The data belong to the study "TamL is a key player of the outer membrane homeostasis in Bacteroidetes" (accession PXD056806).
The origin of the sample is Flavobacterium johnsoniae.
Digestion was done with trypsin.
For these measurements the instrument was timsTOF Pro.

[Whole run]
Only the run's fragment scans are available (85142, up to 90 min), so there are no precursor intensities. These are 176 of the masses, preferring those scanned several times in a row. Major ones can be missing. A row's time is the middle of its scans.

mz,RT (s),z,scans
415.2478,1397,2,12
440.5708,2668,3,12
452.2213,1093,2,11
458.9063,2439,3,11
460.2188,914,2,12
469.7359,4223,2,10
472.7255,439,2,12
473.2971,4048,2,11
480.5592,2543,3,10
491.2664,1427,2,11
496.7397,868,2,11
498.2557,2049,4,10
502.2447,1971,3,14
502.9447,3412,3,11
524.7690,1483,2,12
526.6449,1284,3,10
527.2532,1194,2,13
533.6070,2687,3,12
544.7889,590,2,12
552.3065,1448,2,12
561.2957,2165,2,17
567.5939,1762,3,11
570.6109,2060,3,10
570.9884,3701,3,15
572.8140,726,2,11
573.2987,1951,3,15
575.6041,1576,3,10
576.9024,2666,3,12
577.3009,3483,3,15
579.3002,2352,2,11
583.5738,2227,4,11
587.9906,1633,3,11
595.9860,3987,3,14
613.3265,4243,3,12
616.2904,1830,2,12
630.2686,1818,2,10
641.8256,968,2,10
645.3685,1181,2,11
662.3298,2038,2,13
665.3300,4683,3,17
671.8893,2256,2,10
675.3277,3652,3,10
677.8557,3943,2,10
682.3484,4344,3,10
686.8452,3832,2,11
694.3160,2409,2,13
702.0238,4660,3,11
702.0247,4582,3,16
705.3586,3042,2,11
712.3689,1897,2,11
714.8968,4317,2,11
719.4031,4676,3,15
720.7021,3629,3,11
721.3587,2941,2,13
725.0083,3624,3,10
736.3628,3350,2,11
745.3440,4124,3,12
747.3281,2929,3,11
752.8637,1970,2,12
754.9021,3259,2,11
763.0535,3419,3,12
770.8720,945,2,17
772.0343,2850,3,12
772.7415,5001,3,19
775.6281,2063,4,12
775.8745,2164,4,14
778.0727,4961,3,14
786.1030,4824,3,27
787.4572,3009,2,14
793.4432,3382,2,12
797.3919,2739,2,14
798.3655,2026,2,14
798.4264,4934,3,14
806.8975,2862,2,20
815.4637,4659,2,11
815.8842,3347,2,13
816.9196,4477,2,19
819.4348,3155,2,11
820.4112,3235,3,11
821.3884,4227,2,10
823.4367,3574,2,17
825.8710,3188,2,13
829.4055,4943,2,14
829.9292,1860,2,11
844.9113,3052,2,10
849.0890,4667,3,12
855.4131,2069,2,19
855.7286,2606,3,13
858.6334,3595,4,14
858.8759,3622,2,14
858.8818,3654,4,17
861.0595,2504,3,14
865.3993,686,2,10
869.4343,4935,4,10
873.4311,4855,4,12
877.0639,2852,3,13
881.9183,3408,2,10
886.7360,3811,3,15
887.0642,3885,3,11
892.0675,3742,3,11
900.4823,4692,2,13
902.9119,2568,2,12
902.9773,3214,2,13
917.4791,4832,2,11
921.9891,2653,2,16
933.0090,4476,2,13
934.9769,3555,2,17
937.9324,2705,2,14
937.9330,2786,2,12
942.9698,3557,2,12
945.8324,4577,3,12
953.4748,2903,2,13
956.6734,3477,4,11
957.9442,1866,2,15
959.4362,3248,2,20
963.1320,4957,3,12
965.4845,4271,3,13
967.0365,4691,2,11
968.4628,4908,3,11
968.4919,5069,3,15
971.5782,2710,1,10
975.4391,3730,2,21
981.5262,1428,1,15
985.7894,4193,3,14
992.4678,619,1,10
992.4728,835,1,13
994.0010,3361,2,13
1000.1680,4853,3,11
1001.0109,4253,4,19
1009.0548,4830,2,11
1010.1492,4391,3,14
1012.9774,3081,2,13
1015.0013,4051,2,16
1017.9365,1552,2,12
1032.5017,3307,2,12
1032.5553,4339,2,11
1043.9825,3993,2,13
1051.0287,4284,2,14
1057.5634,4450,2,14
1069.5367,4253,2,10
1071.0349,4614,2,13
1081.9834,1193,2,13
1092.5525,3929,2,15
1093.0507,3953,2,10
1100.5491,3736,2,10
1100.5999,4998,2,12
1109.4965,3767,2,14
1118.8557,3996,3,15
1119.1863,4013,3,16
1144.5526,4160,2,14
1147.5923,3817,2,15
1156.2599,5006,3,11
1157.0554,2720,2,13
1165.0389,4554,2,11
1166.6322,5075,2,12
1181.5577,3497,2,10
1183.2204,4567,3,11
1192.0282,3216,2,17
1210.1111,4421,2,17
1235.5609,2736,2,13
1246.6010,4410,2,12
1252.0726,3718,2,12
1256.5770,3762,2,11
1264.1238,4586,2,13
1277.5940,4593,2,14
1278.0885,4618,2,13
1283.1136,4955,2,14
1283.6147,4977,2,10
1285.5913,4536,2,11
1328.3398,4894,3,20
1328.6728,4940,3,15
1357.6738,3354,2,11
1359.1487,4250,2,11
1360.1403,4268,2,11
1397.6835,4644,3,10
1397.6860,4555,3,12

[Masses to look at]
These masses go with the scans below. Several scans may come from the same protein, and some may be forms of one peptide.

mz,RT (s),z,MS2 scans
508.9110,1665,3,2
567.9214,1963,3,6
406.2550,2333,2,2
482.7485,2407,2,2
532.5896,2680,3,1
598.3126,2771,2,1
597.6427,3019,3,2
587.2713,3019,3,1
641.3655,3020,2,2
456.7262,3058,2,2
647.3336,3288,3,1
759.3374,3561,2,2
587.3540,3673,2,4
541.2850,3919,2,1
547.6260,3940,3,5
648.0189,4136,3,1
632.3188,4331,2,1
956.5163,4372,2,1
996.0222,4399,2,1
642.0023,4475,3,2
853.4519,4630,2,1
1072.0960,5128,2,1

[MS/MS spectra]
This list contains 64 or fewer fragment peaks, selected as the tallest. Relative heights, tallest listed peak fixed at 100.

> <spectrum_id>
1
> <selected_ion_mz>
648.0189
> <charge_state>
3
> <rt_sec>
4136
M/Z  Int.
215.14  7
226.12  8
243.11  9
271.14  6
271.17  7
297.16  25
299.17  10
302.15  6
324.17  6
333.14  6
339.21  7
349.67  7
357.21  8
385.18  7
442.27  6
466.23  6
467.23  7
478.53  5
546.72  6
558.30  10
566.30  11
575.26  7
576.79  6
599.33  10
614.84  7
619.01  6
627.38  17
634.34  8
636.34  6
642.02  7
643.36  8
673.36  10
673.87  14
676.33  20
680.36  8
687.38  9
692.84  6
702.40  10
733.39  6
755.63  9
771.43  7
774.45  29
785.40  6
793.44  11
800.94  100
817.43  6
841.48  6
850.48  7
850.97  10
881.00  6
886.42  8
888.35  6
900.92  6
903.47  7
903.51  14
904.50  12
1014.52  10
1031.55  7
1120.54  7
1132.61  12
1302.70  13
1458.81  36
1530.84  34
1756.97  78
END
Putative IDs:
- ANGVAAITIKEGDELLEAK (very likely)
Annotation: y6 at 702.40 | y7 at 817.43 | y10^2 at 566.30 | y12^2 at 673.36 | y13 at 1458.81 | y15^2 at 800.94 | y16^2 at 850.48 | y17 at 1756.97 | b3 at 243.11 | b6-NH3 at 467.23 | b8-H2O at 680.36 | b15-NH3^2 at 733.39 | prec-H2O^3 at 642.02 | internal-IT at 215.14 | internal-NGV at 271.14 | internal-GVAA at 299.17 | internal-AAIT at 357.21 | y12^2+i at 673.87 | y16^2+i at 850.97

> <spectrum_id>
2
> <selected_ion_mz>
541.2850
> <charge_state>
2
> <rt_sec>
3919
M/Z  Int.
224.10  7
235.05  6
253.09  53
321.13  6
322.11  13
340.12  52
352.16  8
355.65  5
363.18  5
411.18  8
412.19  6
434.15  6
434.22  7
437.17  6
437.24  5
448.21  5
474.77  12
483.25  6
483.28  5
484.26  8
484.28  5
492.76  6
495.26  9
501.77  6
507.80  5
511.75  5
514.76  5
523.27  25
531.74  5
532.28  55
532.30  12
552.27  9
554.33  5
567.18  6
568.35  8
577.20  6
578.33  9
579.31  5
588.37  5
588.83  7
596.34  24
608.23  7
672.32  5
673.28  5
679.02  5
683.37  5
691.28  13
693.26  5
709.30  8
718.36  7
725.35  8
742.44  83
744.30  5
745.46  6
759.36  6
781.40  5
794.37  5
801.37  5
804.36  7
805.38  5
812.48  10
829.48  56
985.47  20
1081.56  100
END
Putative IDs:
- DHSPGNTLIK (near certain)
Annotation: y5 at 588.37 | y7 at 742.44 | y8 at 829.48 | b2 at 253.09 | b3 at 340.12 | b6 at 608.23 | b7 at 709.30 | y9-H2O^2 at 474.77 | b3-H2O at 322.11 | b7-H2O at 691.28 | b8-H2O at 804.36 | prec-H2O^2 at 532.28 | prec at 1081.56

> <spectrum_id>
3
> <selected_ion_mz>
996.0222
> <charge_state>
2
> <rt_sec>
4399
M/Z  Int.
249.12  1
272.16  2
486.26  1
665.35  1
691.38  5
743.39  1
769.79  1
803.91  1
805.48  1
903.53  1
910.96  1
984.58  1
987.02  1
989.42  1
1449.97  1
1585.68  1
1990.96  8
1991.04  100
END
Putative IDs:
- GITLKDDTDEVIGMVTVGK (very likely)
Annotation: y7 at 691.38 | y9 at 903.53 | y15^2 at 803.91 | y17^2 at 910.96 | b3 at 272.16 | b7 at 743.39 | prec-H2O^2 at 987.02 | prec at 1991.04

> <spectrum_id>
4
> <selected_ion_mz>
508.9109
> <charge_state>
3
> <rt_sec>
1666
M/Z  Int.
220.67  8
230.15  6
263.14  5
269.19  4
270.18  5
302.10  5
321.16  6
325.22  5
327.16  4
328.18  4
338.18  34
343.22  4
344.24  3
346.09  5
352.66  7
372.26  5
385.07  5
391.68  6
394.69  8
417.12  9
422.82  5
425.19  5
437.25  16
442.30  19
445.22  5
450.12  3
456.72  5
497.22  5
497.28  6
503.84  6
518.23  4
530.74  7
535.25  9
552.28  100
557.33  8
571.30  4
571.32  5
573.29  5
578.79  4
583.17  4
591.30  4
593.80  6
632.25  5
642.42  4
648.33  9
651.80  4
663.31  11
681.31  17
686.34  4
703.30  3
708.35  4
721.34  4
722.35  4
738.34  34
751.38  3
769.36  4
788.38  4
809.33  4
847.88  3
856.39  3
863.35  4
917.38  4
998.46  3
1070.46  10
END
Putative IDs:
- TKLVDDDGEDVYR (near certain)
Annotation: y2 at 338.18 | y3 at 437.25 | y4 at 552.28 | y5 at 681.31 | y6 at 738.34 | b2 at 230.15 | b4 at 442.30 | b5 at 557.33 | y2-NH3 at 321.16 | y4-NH3 at 535.25 | y5-H2O at 663.31 | b3-H2O at 325.22 | b7-H2O at 769.36 | b10-H2O at 1070.46 | internal-VY at 263.14 | internal-DGE at 302.10 | internal-DDGE at 417.12

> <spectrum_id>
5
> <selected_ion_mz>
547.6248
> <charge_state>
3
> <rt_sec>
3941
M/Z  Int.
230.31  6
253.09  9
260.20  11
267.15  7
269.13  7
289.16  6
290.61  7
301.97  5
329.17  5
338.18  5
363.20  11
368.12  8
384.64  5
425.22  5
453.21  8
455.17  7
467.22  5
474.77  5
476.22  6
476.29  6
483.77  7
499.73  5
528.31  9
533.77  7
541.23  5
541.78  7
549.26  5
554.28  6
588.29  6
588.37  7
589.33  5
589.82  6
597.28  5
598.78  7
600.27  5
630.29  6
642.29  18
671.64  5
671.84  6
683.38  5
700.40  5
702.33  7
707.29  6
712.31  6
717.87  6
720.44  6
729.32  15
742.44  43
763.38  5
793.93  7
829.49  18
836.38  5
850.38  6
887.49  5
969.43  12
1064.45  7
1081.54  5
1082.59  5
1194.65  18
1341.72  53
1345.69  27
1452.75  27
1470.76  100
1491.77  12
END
Compared with scan 2, the neutral mass is about 559.30 Da heavier. The peaks in common include that scan's y5, y7 and y8.
Putative IDs:
- GIEFLDHSPGNTLIK (near certain)
Annotation: y2 at 260.20 | y5 at 588.37 | y7 at 742.44 | y8 at 829.49 | y9^2 at 483.77 | y10 at 1081.54 | y11 at 1194.65 | y12 at 1341.72 | y13 at 1470.76 | y9-H2O^2 at 474.77 | y13-H2O at 1452.75 | internal-DH at 253.09 | internal-LDHS at 453.21

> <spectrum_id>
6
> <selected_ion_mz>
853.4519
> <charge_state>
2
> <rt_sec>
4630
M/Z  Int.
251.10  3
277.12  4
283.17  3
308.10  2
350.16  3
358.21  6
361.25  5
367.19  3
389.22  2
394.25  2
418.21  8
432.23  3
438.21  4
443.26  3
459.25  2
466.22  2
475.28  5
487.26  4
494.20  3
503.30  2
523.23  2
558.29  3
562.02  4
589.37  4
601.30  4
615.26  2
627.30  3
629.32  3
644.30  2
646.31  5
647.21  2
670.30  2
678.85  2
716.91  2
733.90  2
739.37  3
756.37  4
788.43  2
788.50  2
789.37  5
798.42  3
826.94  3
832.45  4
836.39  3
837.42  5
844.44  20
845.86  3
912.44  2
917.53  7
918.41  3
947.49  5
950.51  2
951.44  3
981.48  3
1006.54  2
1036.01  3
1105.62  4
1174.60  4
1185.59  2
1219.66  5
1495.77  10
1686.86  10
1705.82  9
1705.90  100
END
Putative IDs:
- PIFENSTESILNTIK (near certain)
Annotation: y3 at 361.25 | y4 at 475.28 | y7 at 788.50 | y8 at 917.53 | y10 at 1105.62 | y11 at 1219.66 | y13 at 1495.77 | b3 at 358.21 | b4 at 487.26 | b5 at 601.30 | b7 at 789.37 | b8 at 918.41 | y13-H2O^2 at 739.37 | prec-H2O^2 at 844.44 | prec at 1705.90

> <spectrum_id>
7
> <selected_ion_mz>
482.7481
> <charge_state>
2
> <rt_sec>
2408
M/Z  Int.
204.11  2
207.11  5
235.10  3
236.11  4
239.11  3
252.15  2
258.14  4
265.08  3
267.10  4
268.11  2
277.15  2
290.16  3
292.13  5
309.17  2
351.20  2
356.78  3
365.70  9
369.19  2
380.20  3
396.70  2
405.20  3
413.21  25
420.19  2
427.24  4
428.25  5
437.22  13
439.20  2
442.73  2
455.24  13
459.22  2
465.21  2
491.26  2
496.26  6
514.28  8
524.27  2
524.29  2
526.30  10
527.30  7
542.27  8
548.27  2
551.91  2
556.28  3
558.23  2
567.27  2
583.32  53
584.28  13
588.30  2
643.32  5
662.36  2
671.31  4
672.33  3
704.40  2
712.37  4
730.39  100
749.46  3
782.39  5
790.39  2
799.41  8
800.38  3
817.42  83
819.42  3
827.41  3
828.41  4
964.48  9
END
Putative IDs:
- FSFGLHEK (near certain)
Annotation: y3 at 413.21 | y4 at 526.30 | y5 at 583.32 | y6 at 730.39 | y6^2 at 365.70 | y7 at 817.42 | b4 at 439.20 | y2-H2O at 258.14 | y6-H2O at 712.37 | y7-H2O at 799.41 | b7-H2O at 800.38 | a2 at 207.11 | internal-SFG at 292.13 | internal-GLHE at 437.22 | internal-FGLH at 455.24

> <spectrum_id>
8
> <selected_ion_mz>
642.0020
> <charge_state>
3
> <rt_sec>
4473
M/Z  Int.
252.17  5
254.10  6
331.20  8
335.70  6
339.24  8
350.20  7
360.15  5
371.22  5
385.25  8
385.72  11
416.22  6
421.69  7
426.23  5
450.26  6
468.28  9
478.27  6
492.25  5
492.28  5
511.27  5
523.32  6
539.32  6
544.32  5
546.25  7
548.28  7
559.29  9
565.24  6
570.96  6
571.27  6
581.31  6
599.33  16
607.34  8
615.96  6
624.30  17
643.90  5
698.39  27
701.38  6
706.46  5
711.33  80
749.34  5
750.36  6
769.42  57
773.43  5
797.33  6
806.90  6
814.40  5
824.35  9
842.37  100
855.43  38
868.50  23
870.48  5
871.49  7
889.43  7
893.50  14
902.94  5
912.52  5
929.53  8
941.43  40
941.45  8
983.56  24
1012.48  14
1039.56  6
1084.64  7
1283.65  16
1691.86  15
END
Putative IDs:
- LTPLKEMVAVMSNEYAK (near certain)
Annotation: y5 at 624.30 | y6 at 711.33 | y7 at 842.37 | y7^2 at 421.69 | y8 at 941.43 | y9 at 1012.48 | y13^2 at 750.36 | y14^2 at 806.90 | y15^2 at 855.43 | b8 at 912.52 | b9 at 983.56 | b9^2 at 492.28 | b11^2 at 607.34 | y4-H2O at 492.25 | y7-H2O at 824.35 | y15-H2O at 1691.86 | internal-PLK at 339.24 | internal-PLKE at 468.28 | internal-PLKEMV at 698.39

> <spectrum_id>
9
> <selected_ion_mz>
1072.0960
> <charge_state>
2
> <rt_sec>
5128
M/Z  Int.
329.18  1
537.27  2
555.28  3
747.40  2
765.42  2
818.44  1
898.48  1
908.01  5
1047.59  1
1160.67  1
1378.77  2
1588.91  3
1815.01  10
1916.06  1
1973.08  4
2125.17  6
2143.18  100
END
Putative IDs:
- GIGTPEPIAFLENFNILGLK (very likely)
Annotation: y9 at 1047.59 | y10 at 1160.67 | y12 at 1378.77 | y14 at 1588.91 | y16 at 1815.01 | y16^2 at 908.01 | y17 at 1916.06 | y18 at 1973.08 | b4 at 329.18 | b6 at 555.28 | b8 at 765.42 | b6-H2O at 537.27 | b8-H2O at 747.40 | b9-H2O at 818.44 | prec at 2143.18

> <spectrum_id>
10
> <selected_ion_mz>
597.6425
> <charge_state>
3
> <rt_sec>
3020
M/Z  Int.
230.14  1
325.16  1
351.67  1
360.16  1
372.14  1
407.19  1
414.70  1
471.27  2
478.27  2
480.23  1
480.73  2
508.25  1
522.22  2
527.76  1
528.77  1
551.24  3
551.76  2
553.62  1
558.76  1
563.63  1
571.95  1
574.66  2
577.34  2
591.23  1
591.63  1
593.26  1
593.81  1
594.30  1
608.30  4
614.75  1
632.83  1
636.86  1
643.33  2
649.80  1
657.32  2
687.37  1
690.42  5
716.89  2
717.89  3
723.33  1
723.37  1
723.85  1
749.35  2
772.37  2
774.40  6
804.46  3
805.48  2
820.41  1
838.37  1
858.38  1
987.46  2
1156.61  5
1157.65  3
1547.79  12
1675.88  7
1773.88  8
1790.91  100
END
Putative IDs:
- DKDYINTHNLVMVTK (near certain)
Annotation: y4 at 478.27 | y5 at 577.34 | y6 at 690.42 | y7 at 804.46 | y8^2 at 471.27 | y10 at 1156.61 | y12^2 at 716.89 | y13 at 1547.79 | y13^2 at 774.40 | y14 at 1675.88 | b4 at 522.22 | b6 at 749.35 | b8 at 987.46 | b9^2 at 551.24 | b11^2 at 657.32 | b13^2 at 772.37 | prec-H2O^3 at 591.63 | prec at 1790.91 | internal-KDY at 407.19

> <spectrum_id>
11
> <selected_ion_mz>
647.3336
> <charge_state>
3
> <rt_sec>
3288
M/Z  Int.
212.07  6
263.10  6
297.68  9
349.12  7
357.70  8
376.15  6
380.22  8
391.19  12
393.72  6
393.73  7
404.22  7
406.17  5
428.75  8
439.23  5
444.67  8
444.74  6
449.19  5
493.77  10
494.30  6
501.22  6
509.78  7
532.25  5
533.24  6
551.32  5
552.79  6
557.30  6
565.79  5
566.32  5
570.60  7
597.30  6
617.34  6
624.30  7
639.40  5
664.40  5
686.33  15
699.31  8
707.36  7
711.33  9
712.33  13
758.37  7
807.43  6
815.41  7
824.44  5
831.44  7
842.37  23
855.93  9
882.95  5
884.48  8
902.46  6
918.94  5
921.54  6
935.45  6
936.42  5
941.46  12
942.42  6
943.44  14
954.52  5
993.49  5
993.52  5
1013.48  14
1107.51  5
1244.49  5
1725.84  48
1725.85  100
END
Compared with scan 8, the neutral mass is about 15.99 Da heavier. Shared peaks include that scan's y5, y6 and y7. Moved by the same mass, divided by the ion's charge: that scan's y13^2 to 758.37.
Putative IDs:
- LTPLKEM(+15.99)VAVMSNEYAK (very likely)
Annotation: y5 at 624.30 | y6 at 711.33 | y7 at 842.37 | y8 at 941.46 | y13^2 at 758.37 | y15 at 1725.85 | b6-H2O at 664.40 | b13-NH3^2 at 707.36

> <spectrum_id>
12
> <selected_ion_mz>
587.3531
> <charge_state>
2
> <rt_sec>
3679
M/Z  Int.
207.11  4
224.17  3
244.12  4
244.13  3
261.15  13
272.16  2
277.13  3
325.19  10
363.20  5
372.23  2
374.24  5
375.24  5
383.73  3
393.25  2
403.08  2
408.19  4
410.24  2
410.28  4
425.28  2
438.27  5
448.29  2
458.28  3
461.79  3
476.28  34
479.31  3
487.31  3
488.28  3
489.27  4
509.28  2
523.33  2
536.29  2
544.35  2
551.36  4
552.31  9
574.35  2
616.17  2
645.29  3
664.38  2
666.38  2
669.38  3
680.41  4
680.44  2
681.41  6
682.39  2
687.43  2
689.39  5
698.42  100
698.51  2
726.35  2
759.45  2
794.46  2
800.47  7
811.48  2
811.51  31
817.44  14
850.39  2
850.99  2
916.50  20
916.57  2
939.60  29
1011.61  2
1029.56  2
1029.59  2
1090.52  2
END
Putative IDs:
- SFKIPNLINK (near certain)
Annotation: y2 at 261.15 | y3 at 374.24 | y6 at 698.42 | y7 at 811.51 | y8 at 939.60 | b3 at 363.20 | b4 at 476.28 | b7 at 800.47 | y2-NH3 at 244.13 | y8-NH3^2 at 461.79 | b4-H2O at 458.28 | b6-H2O at 669.38 | a2 at 207.11 | internal-IPN at 325.19 | internal-IPNL at 438.27 | internal-PNLIN at 552.31

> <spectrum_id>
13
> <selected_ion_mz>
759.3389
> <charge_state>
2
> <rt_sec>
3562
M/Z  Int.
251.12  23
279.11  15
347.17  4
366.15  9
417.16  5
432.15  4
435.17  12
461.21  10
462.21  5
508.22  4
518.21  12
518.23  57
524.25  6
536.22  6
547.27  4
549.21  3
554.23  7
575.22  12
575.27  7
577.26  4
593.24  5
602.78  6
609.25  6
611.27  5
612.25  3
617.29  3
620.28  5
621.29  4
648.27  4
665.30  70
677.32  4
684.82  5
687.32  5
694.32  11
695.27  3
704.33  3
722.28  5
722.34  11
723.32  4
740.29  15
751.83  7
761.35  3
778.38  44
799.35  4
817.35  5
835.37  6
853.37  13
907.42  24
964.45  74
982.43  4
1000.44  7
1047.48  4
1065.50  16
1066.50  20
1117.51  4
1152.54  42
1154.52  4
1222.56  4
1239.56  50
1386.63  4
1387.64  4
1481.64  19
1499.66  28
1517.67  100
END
Putative IDs:
- MFSSTGELFGNGDR (near certain)
Annotation: y3 at 347.17 | y4 at 461.21 | y5 at 518.23 | y6 at 665.30 | y7 at 778.38 | y8 at 907.42 | y9 at 964.45 | y10 at 1065.50 | y11 at 1152.54 | y12 at 1239.56 | y12^2 at 620.28 | y13 at 1386.63 | b2 at 279.11 | b3 at 366.15 | b5 at 554.23 | b7 at 740.29 | b8 at 853.37 | b9 at 1000.44 | y6-NH3 at 648.27 | y7-NH3 at 761.35 | y10-H2O at 1047.48 | y10-H2O^2 at 524.25 | y12-H2O^2 at 611.27 | y13-H2O^2 at 684.82 | b4-H2O at 435.17 | b5-H2O at 536.22 | b6-H2O at 593.24 | b7-H2O at 722.28 | b8-H2O at 835.37 | b9-H2O at 982.43 | a2 at 251.12 | prec at 1517.67 | y10+i at 1066.50 | y13+i at 1387.64

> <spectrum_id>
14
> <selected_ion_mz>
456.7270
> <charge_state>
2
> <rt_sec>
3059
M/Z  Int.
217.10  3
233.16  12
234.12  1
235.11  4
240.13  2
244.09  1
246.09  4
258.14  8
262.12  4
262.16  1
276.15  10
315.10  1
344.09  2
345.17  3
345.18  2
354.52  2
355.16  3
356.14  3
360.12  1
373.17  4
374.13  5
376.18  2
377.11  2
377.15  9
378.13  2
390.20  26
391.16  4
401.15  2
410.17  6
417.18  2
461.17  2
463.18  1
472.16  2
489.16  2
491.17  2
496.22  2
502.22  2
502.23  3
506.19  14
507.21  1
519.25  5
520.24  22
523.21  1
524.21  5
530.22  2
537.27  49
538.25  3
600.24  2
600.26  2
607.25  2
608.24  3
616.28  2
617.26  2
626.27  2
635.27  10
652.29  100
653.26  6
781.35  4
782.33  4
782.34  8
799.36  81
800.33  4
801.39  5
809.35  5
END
Putative IDs:
- LFDFNEK (near certain)
Annotation: y2 at 276.15 | y3 at 390.20 | y4 at 537.27 | y5 at 652.29 | y6 at 799.36 | b3 at 376.18 | y2-H2O at 258.14 | y3-NH3 at 373.17 | y4-H2O at 519.25 | y4-NH3 at 520.24 | y5-NH3 at 635.27 | y6-H2O at 781.35 | y6-NH3 at 782.34 | a2 at 233.16 | internal-FN-CO at 234.12 | internal-NE at 244.09 | internal-FN at 262.12 | internal-DFN at 377.15 | internal-FNE at 391.16 | internal-FDF at 410.17 | internal-DFNE at 506.19 | internal-FDFN at 524.21

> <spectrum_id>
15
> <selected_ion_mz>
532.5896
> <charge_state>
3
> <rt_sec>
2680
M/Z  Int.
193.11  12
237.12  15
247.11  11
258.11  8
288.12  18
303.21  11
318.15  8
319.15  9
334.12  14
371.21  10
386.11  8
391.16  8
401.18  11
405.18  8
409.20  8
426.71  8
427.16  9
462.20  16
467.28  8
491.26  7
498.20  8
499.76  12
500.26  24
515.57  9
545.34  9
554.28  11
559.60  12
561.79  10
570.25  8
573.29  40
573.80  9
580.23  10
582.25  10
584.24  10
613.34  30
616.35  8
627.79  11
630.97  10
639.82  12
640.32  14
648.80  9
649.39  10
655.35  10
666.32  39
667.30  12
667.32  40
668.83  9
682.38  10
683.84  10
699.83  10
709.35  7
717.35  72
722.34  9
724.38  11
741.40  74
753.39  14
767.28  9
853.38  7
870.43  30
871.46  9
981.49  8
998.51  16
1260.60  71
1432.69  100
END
Putative IDs:
- YTADFQEQFYRK (near certain)
Annotation: y2 at 303.21 | y4 at 613.34 | y5 at 741.40 | y5^2 at 371.21 | y6 at 870.43 | y7 at 998.51 | y7^2 at 499.76 | y8^2 at 573.29 | y9 at 1260.60 | y10^2 at 666.32 | y11 at 1432.69 | y5-NH3 at 724.38 | y7-NH3 at 981.49 | b2-H2O at 247.11 | b3-H2O at 318.15 | b5-H2O at 580.23 | a2 at 237.12 | internal-QE at 258.11 | internal-TAD at 288.12 | internal-DFQ at 391.16 | internal-ADFQ at 462.20

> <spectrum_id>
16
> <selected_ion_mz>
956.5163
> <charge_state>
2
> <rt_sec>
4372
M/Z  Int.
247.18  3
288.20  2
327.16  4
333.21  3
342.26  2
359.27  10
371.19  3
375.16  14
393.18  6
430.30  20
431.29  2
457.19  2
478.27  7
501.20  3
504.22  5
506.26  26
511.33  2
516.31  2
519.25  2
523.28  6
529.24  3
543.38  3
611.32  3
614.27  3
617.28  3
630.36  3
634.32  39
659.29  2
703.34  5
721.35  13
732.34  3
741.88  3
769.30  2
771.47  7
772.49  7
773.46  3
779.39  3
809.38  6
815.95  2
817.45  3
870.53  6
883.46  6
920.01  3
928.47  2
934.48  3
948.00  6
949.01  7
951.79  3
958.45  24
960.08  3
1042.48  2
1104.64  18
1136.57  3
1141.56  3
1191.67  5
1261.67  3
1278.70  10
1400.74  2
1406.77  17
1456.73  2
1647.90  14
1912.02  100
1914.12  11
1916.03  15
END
Putative IDs:
- YTQLQSSFSVNNIALVK (near certain)
Annotation: y3 at 359.27 | y4 at 430.30 | y5 at 543.38 | y7 at 771.47 | y8 at 870.53 | y10 at 1104.64 | y11 at 1191.67 | y12 at 1278.70 | y13 at 1406.77 | y15 at 1647.90 | b3 at 393.18 | b4 at 506.26 | b5 at 634.32 | b6 at 721.35 | b9 at 1042.48 | b10 at 1141.56 | y12-NH3 at 1261.67 | y15-NH3^2 at 815.95 | b3-H2O at 375.16 | b5-NH3 at 617.28 | b6-H2O at 703.34 | a4 at 478.27 | prec-NH3^2 at 948.00 | prec at 1912.02

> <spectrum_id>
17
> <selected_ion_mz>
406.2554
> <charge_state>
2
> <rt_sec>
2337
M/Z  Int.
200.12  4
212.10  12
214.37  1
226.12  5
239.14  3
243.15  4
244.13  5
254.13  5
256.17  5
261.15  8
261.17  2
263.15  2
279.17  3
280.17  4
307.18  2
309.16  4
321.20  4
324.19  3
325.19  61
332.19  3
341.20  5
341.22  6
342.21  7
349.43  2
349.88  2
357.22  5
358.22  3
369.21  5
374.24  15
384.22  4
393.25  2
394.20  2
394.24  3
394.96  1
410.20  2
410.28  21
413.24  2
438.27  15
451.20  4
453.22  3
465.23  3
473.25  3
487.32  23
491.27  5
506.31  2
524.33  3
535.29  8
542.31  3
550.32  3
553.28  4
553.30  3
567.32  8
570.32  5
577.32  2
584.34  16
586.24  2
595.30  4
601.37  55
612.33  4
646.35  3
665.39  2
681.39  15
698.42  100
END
Against scan 12, the neutral mass is about 362.20 Da lighter. Recurring here: that scan's y2, y3 and y6. Shifted by that mass: that scan's b7 to 438.27 (b4 here).
Putative IDs:
- IPNLINK (near certain)
Annotation: y2 at 261.15 | y3 at 374.24 | y4 at 487.32 | y5 at 601.37 | y6 at 698.42 | b3 at 325.19 | b4 at 438.27 | y2-H2O at 243.15 | y2-NH3 at 244.13 | y3-NH3 at 357.22 | y5-NH3 at 584.34 | y6-NH3 at 681.39 | y6-NH3^2 at 341.20 | b3-H2O at 307.18 | a4 at 410.28 | internal-NLI at 341.22

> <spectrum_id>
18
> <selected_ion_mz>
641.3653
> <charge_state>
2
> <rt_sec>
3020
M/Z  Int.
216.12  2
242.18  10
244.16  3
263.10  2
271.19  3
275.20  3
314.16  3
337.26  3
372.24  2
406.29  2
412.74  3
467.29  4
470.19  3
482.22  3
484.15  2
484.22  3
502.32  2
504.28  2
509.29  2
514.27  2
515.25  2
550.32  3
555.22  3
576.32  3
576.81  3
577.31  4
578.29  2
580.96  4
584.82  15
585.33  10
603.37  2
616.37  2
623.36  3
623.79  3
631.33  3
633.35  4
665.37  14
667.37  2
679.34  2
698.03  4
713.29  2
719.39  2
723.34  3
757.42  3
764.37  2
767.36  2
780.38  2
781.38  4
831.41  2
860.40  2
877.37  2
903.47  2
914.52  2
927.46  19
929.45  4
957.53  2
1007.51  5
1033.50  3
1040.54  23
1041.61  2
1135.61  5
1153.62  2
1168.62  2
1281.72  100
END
Putative IDs:
- IKLFDFNEKK (near certain)
Annotation: y2 at 275.20 | y5 at 665.37 | y6 at 780.38 | y7 at 927.46 | y8 at 1040.54 | y9 at 1168.62 | y9^2 at 584.82 | b2 at 242.18 | b8 at 1007.51 | b9 at 1135.61 | b3-H2O at 337.26 | prec at 1281.72 | internal-KLFD at 504.28

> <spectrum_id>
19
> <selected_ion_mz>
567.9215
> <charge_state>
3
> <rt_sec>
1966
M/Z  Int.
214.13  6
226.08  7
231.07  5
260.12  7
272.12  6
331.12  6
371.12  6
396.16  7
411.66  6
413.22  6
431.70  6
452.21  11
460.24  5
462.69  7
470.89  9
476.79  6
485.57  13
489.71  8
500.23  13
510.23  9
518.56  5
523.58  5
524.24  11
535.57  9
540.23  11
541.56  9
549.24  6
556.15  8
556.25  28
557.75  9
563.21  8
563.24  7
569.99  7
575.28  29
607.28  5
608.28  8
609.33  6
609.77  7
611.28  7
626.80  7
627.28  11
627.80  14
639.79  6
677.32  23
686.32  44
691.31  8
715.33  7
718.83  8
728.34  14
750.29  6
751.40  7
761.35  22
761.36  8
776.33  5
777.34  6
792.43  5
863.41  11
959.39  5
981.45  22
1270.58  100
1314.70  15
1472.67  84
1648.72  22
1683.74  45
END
Putative IDs: no confident match

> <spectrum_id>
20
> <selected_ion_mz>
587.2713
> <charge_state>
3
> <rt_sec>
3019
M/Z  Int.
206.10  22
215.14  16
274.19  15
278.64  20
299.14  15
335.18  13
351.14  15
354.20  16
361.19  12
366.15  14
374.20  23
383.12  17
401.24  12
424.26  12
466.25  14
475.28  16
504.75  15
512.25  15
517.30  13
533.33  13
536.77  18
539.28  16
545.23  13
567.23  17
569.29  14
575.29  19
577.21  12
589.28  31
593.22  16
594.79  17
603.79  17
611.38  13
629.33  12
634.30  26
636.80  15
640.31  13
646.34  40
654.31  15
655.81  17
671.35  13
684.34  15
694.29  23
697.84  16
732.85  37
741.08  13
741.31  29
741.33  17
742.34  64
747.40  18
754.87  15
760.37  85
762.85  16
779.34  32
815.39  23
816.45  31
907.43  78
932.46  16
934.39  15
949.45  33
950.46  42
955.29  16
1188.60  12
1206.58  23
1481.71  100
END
Compared with scan 13, this peptide measures about 242.13 Da heavier. Shared peaks include scan 13's b3. Shifted by that mass: that scan's y5 to 760.37 (y7 here), y6 to 907.43 (y8 here), y9 to 1206.58 (y11 here), y12 to 1481.71 (y14 here).
Putative IDs:
- MFSSTGELFGNGDRNK (very likely)
Annotation: y7 at 760.37 | y8 at 907.43 | y10^2 at 575.29 | y11 at 1206.58 | y11^2 at 603.79 | y12^2 at 654.31 | y13^2 at 697.84 | y14 at 1481.71 | b3 at 366.15 | y11-H2O at 1188.60 | y11-H2O^2 at 594.79 | y14-NH3^2 at 732.85 | b14-H2O^2 at 741.33

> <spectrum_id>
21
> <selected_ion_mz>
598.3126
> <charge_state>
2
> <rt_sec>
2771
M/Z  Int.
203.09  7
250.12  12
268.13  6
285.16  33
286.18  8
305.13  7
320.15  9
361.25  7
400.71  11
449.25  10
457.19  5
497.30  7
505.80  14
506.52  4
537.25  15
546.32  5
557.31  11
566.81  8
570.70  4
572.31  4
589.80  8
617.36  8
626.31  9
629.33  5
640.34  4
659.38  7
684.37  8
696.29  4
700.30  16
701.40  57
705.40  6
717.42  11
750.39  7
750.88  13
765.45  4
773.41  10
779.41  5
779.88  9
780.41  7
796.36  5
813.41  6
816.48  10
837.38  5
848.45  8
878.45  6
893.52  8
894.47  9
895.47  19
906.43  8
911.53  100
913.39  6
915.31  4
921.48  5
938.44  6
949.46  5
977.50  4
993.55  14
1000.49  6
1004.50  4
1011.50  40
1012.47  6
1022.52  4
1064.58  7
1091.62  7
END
Putative IDs:
- MAVNYANALTK (very likely)
Annotation: y3 at 361.25 | y5 at 546.32 | y6 at 617.36 | y7 at 780.41 | y8 at 894.47 | y9 at 993.55 | y10 at 1064.58 | b2 at 203.09 | prec-NH3^2 at 589.80

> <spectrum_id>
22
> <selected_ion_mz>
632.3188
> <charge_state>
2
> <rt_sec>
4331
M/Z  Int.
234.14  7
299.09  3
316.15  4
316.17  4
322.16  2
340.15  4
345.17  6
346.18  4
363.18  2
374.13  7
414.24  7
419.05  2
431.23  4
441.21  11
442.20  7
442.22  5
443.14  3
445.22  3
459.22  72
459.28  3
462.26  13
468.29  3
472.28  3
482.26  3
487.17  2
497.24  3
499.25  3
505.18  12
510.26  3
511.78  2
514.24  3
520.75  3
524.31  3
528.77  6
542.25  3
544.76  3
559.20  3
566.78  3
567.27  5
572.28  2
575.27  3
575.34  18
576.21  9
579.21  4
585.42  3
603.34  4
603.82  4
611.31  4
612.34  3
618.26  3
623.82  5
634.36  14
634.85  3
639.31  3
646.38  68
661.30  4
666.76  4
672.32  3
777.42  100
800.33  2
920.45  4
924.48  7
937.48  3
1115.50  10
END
Putative IDs: unassigned

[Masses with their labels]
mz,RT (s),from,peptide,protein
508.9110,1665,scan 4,TKLVDDDGEDVYR,gyrA
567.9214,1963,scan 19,not assigned,-
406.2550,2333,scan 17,IPNLINK,Kdo domain containing protein (A0A1M5P7I4)
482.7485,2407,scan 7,FSFGLHEK,Kdo domain containing protein (A0A1M5P7I4)
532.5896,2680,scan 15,YTADFQEQFYRK,Kdo domain containing protein (A0A1M5P7I4)
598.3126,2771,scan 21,MAVNYANALTK,Candidate alpha-glycosyltransferase Glycosyltransferase family 4 (A5FN98)
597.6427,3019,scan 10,DKDYINTHNLVMVTK,gyrA
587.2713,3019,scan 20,MFSSTGELFGNGDRNK,Kdo domain containing protein (A0A1M5P7I4)
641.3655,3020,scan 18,IKLFDFNEKK,Kdo domain containing protein (A0A1M5P7I4)
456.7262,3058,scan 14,LFDFNEK,Kdo domain containing protein (A0A1M5P7I4)
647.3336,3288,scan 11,LTPLKEM(+15.99)VAVMSNEYAK,Kdo domain containing protein (A0A1M5P7I4)
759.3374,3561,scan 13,MFSSTGELFGNGDR,Kdo domain containing protein (A0A1M5P7I4)
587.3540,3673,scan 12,SFKIPNLINK,Kdo domain containing protein (A0A1M5P7I4)
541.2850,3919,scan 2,DHSPGNTLIK,Kdo domain containing protein (A0A1M5P7I4)
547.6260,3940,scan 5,GIEFLDHSPGNTLIK,Kdo domain containing protein (A0A1M5P7I4)
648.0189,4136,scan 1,ANGVAAITIKEGDELLEAK,gyrA
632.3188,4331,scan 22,not assigned,-
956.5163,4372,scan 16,YTQLQSSFSVNNIALVK,gyrA
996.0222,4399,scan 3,GITLKDDTDEVIGMVTVGK,gyrA
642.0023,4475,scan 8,LTPLKEMVAVMSNEYAK,Kdo domain containing protein (A0A1M5P7I4)
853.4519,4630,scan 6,PIFENSTESILNTIK,Kdo domain containing protein (A0A1M5P7I4)
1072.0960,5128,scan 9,GIGTPEPIAFLENFNILGLK,Kdo domain containing protein (A0A1M5P7I4)

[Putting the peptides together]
- Scans 1, 3, 4, 10 and 16: 5 peptides of DNA gyrase subunit A (gyrA, A5FGR8). These scans cover residues 320-336, 605-619, 636-654, 691-709 and 729-741 of its 879 residues.
- Scans 2, 5, 6, 7, 8, 9, 11, 12, 13, 14, 15, 17, 18 and 20: 13 peptides of Kdo domain containing protein (SAMN05444388_105263, A0A1M5P7I4). These scans cover residues 7-47, 52-61, 86-105, 142-164, 199-215 and 232-243 of its 255 residues.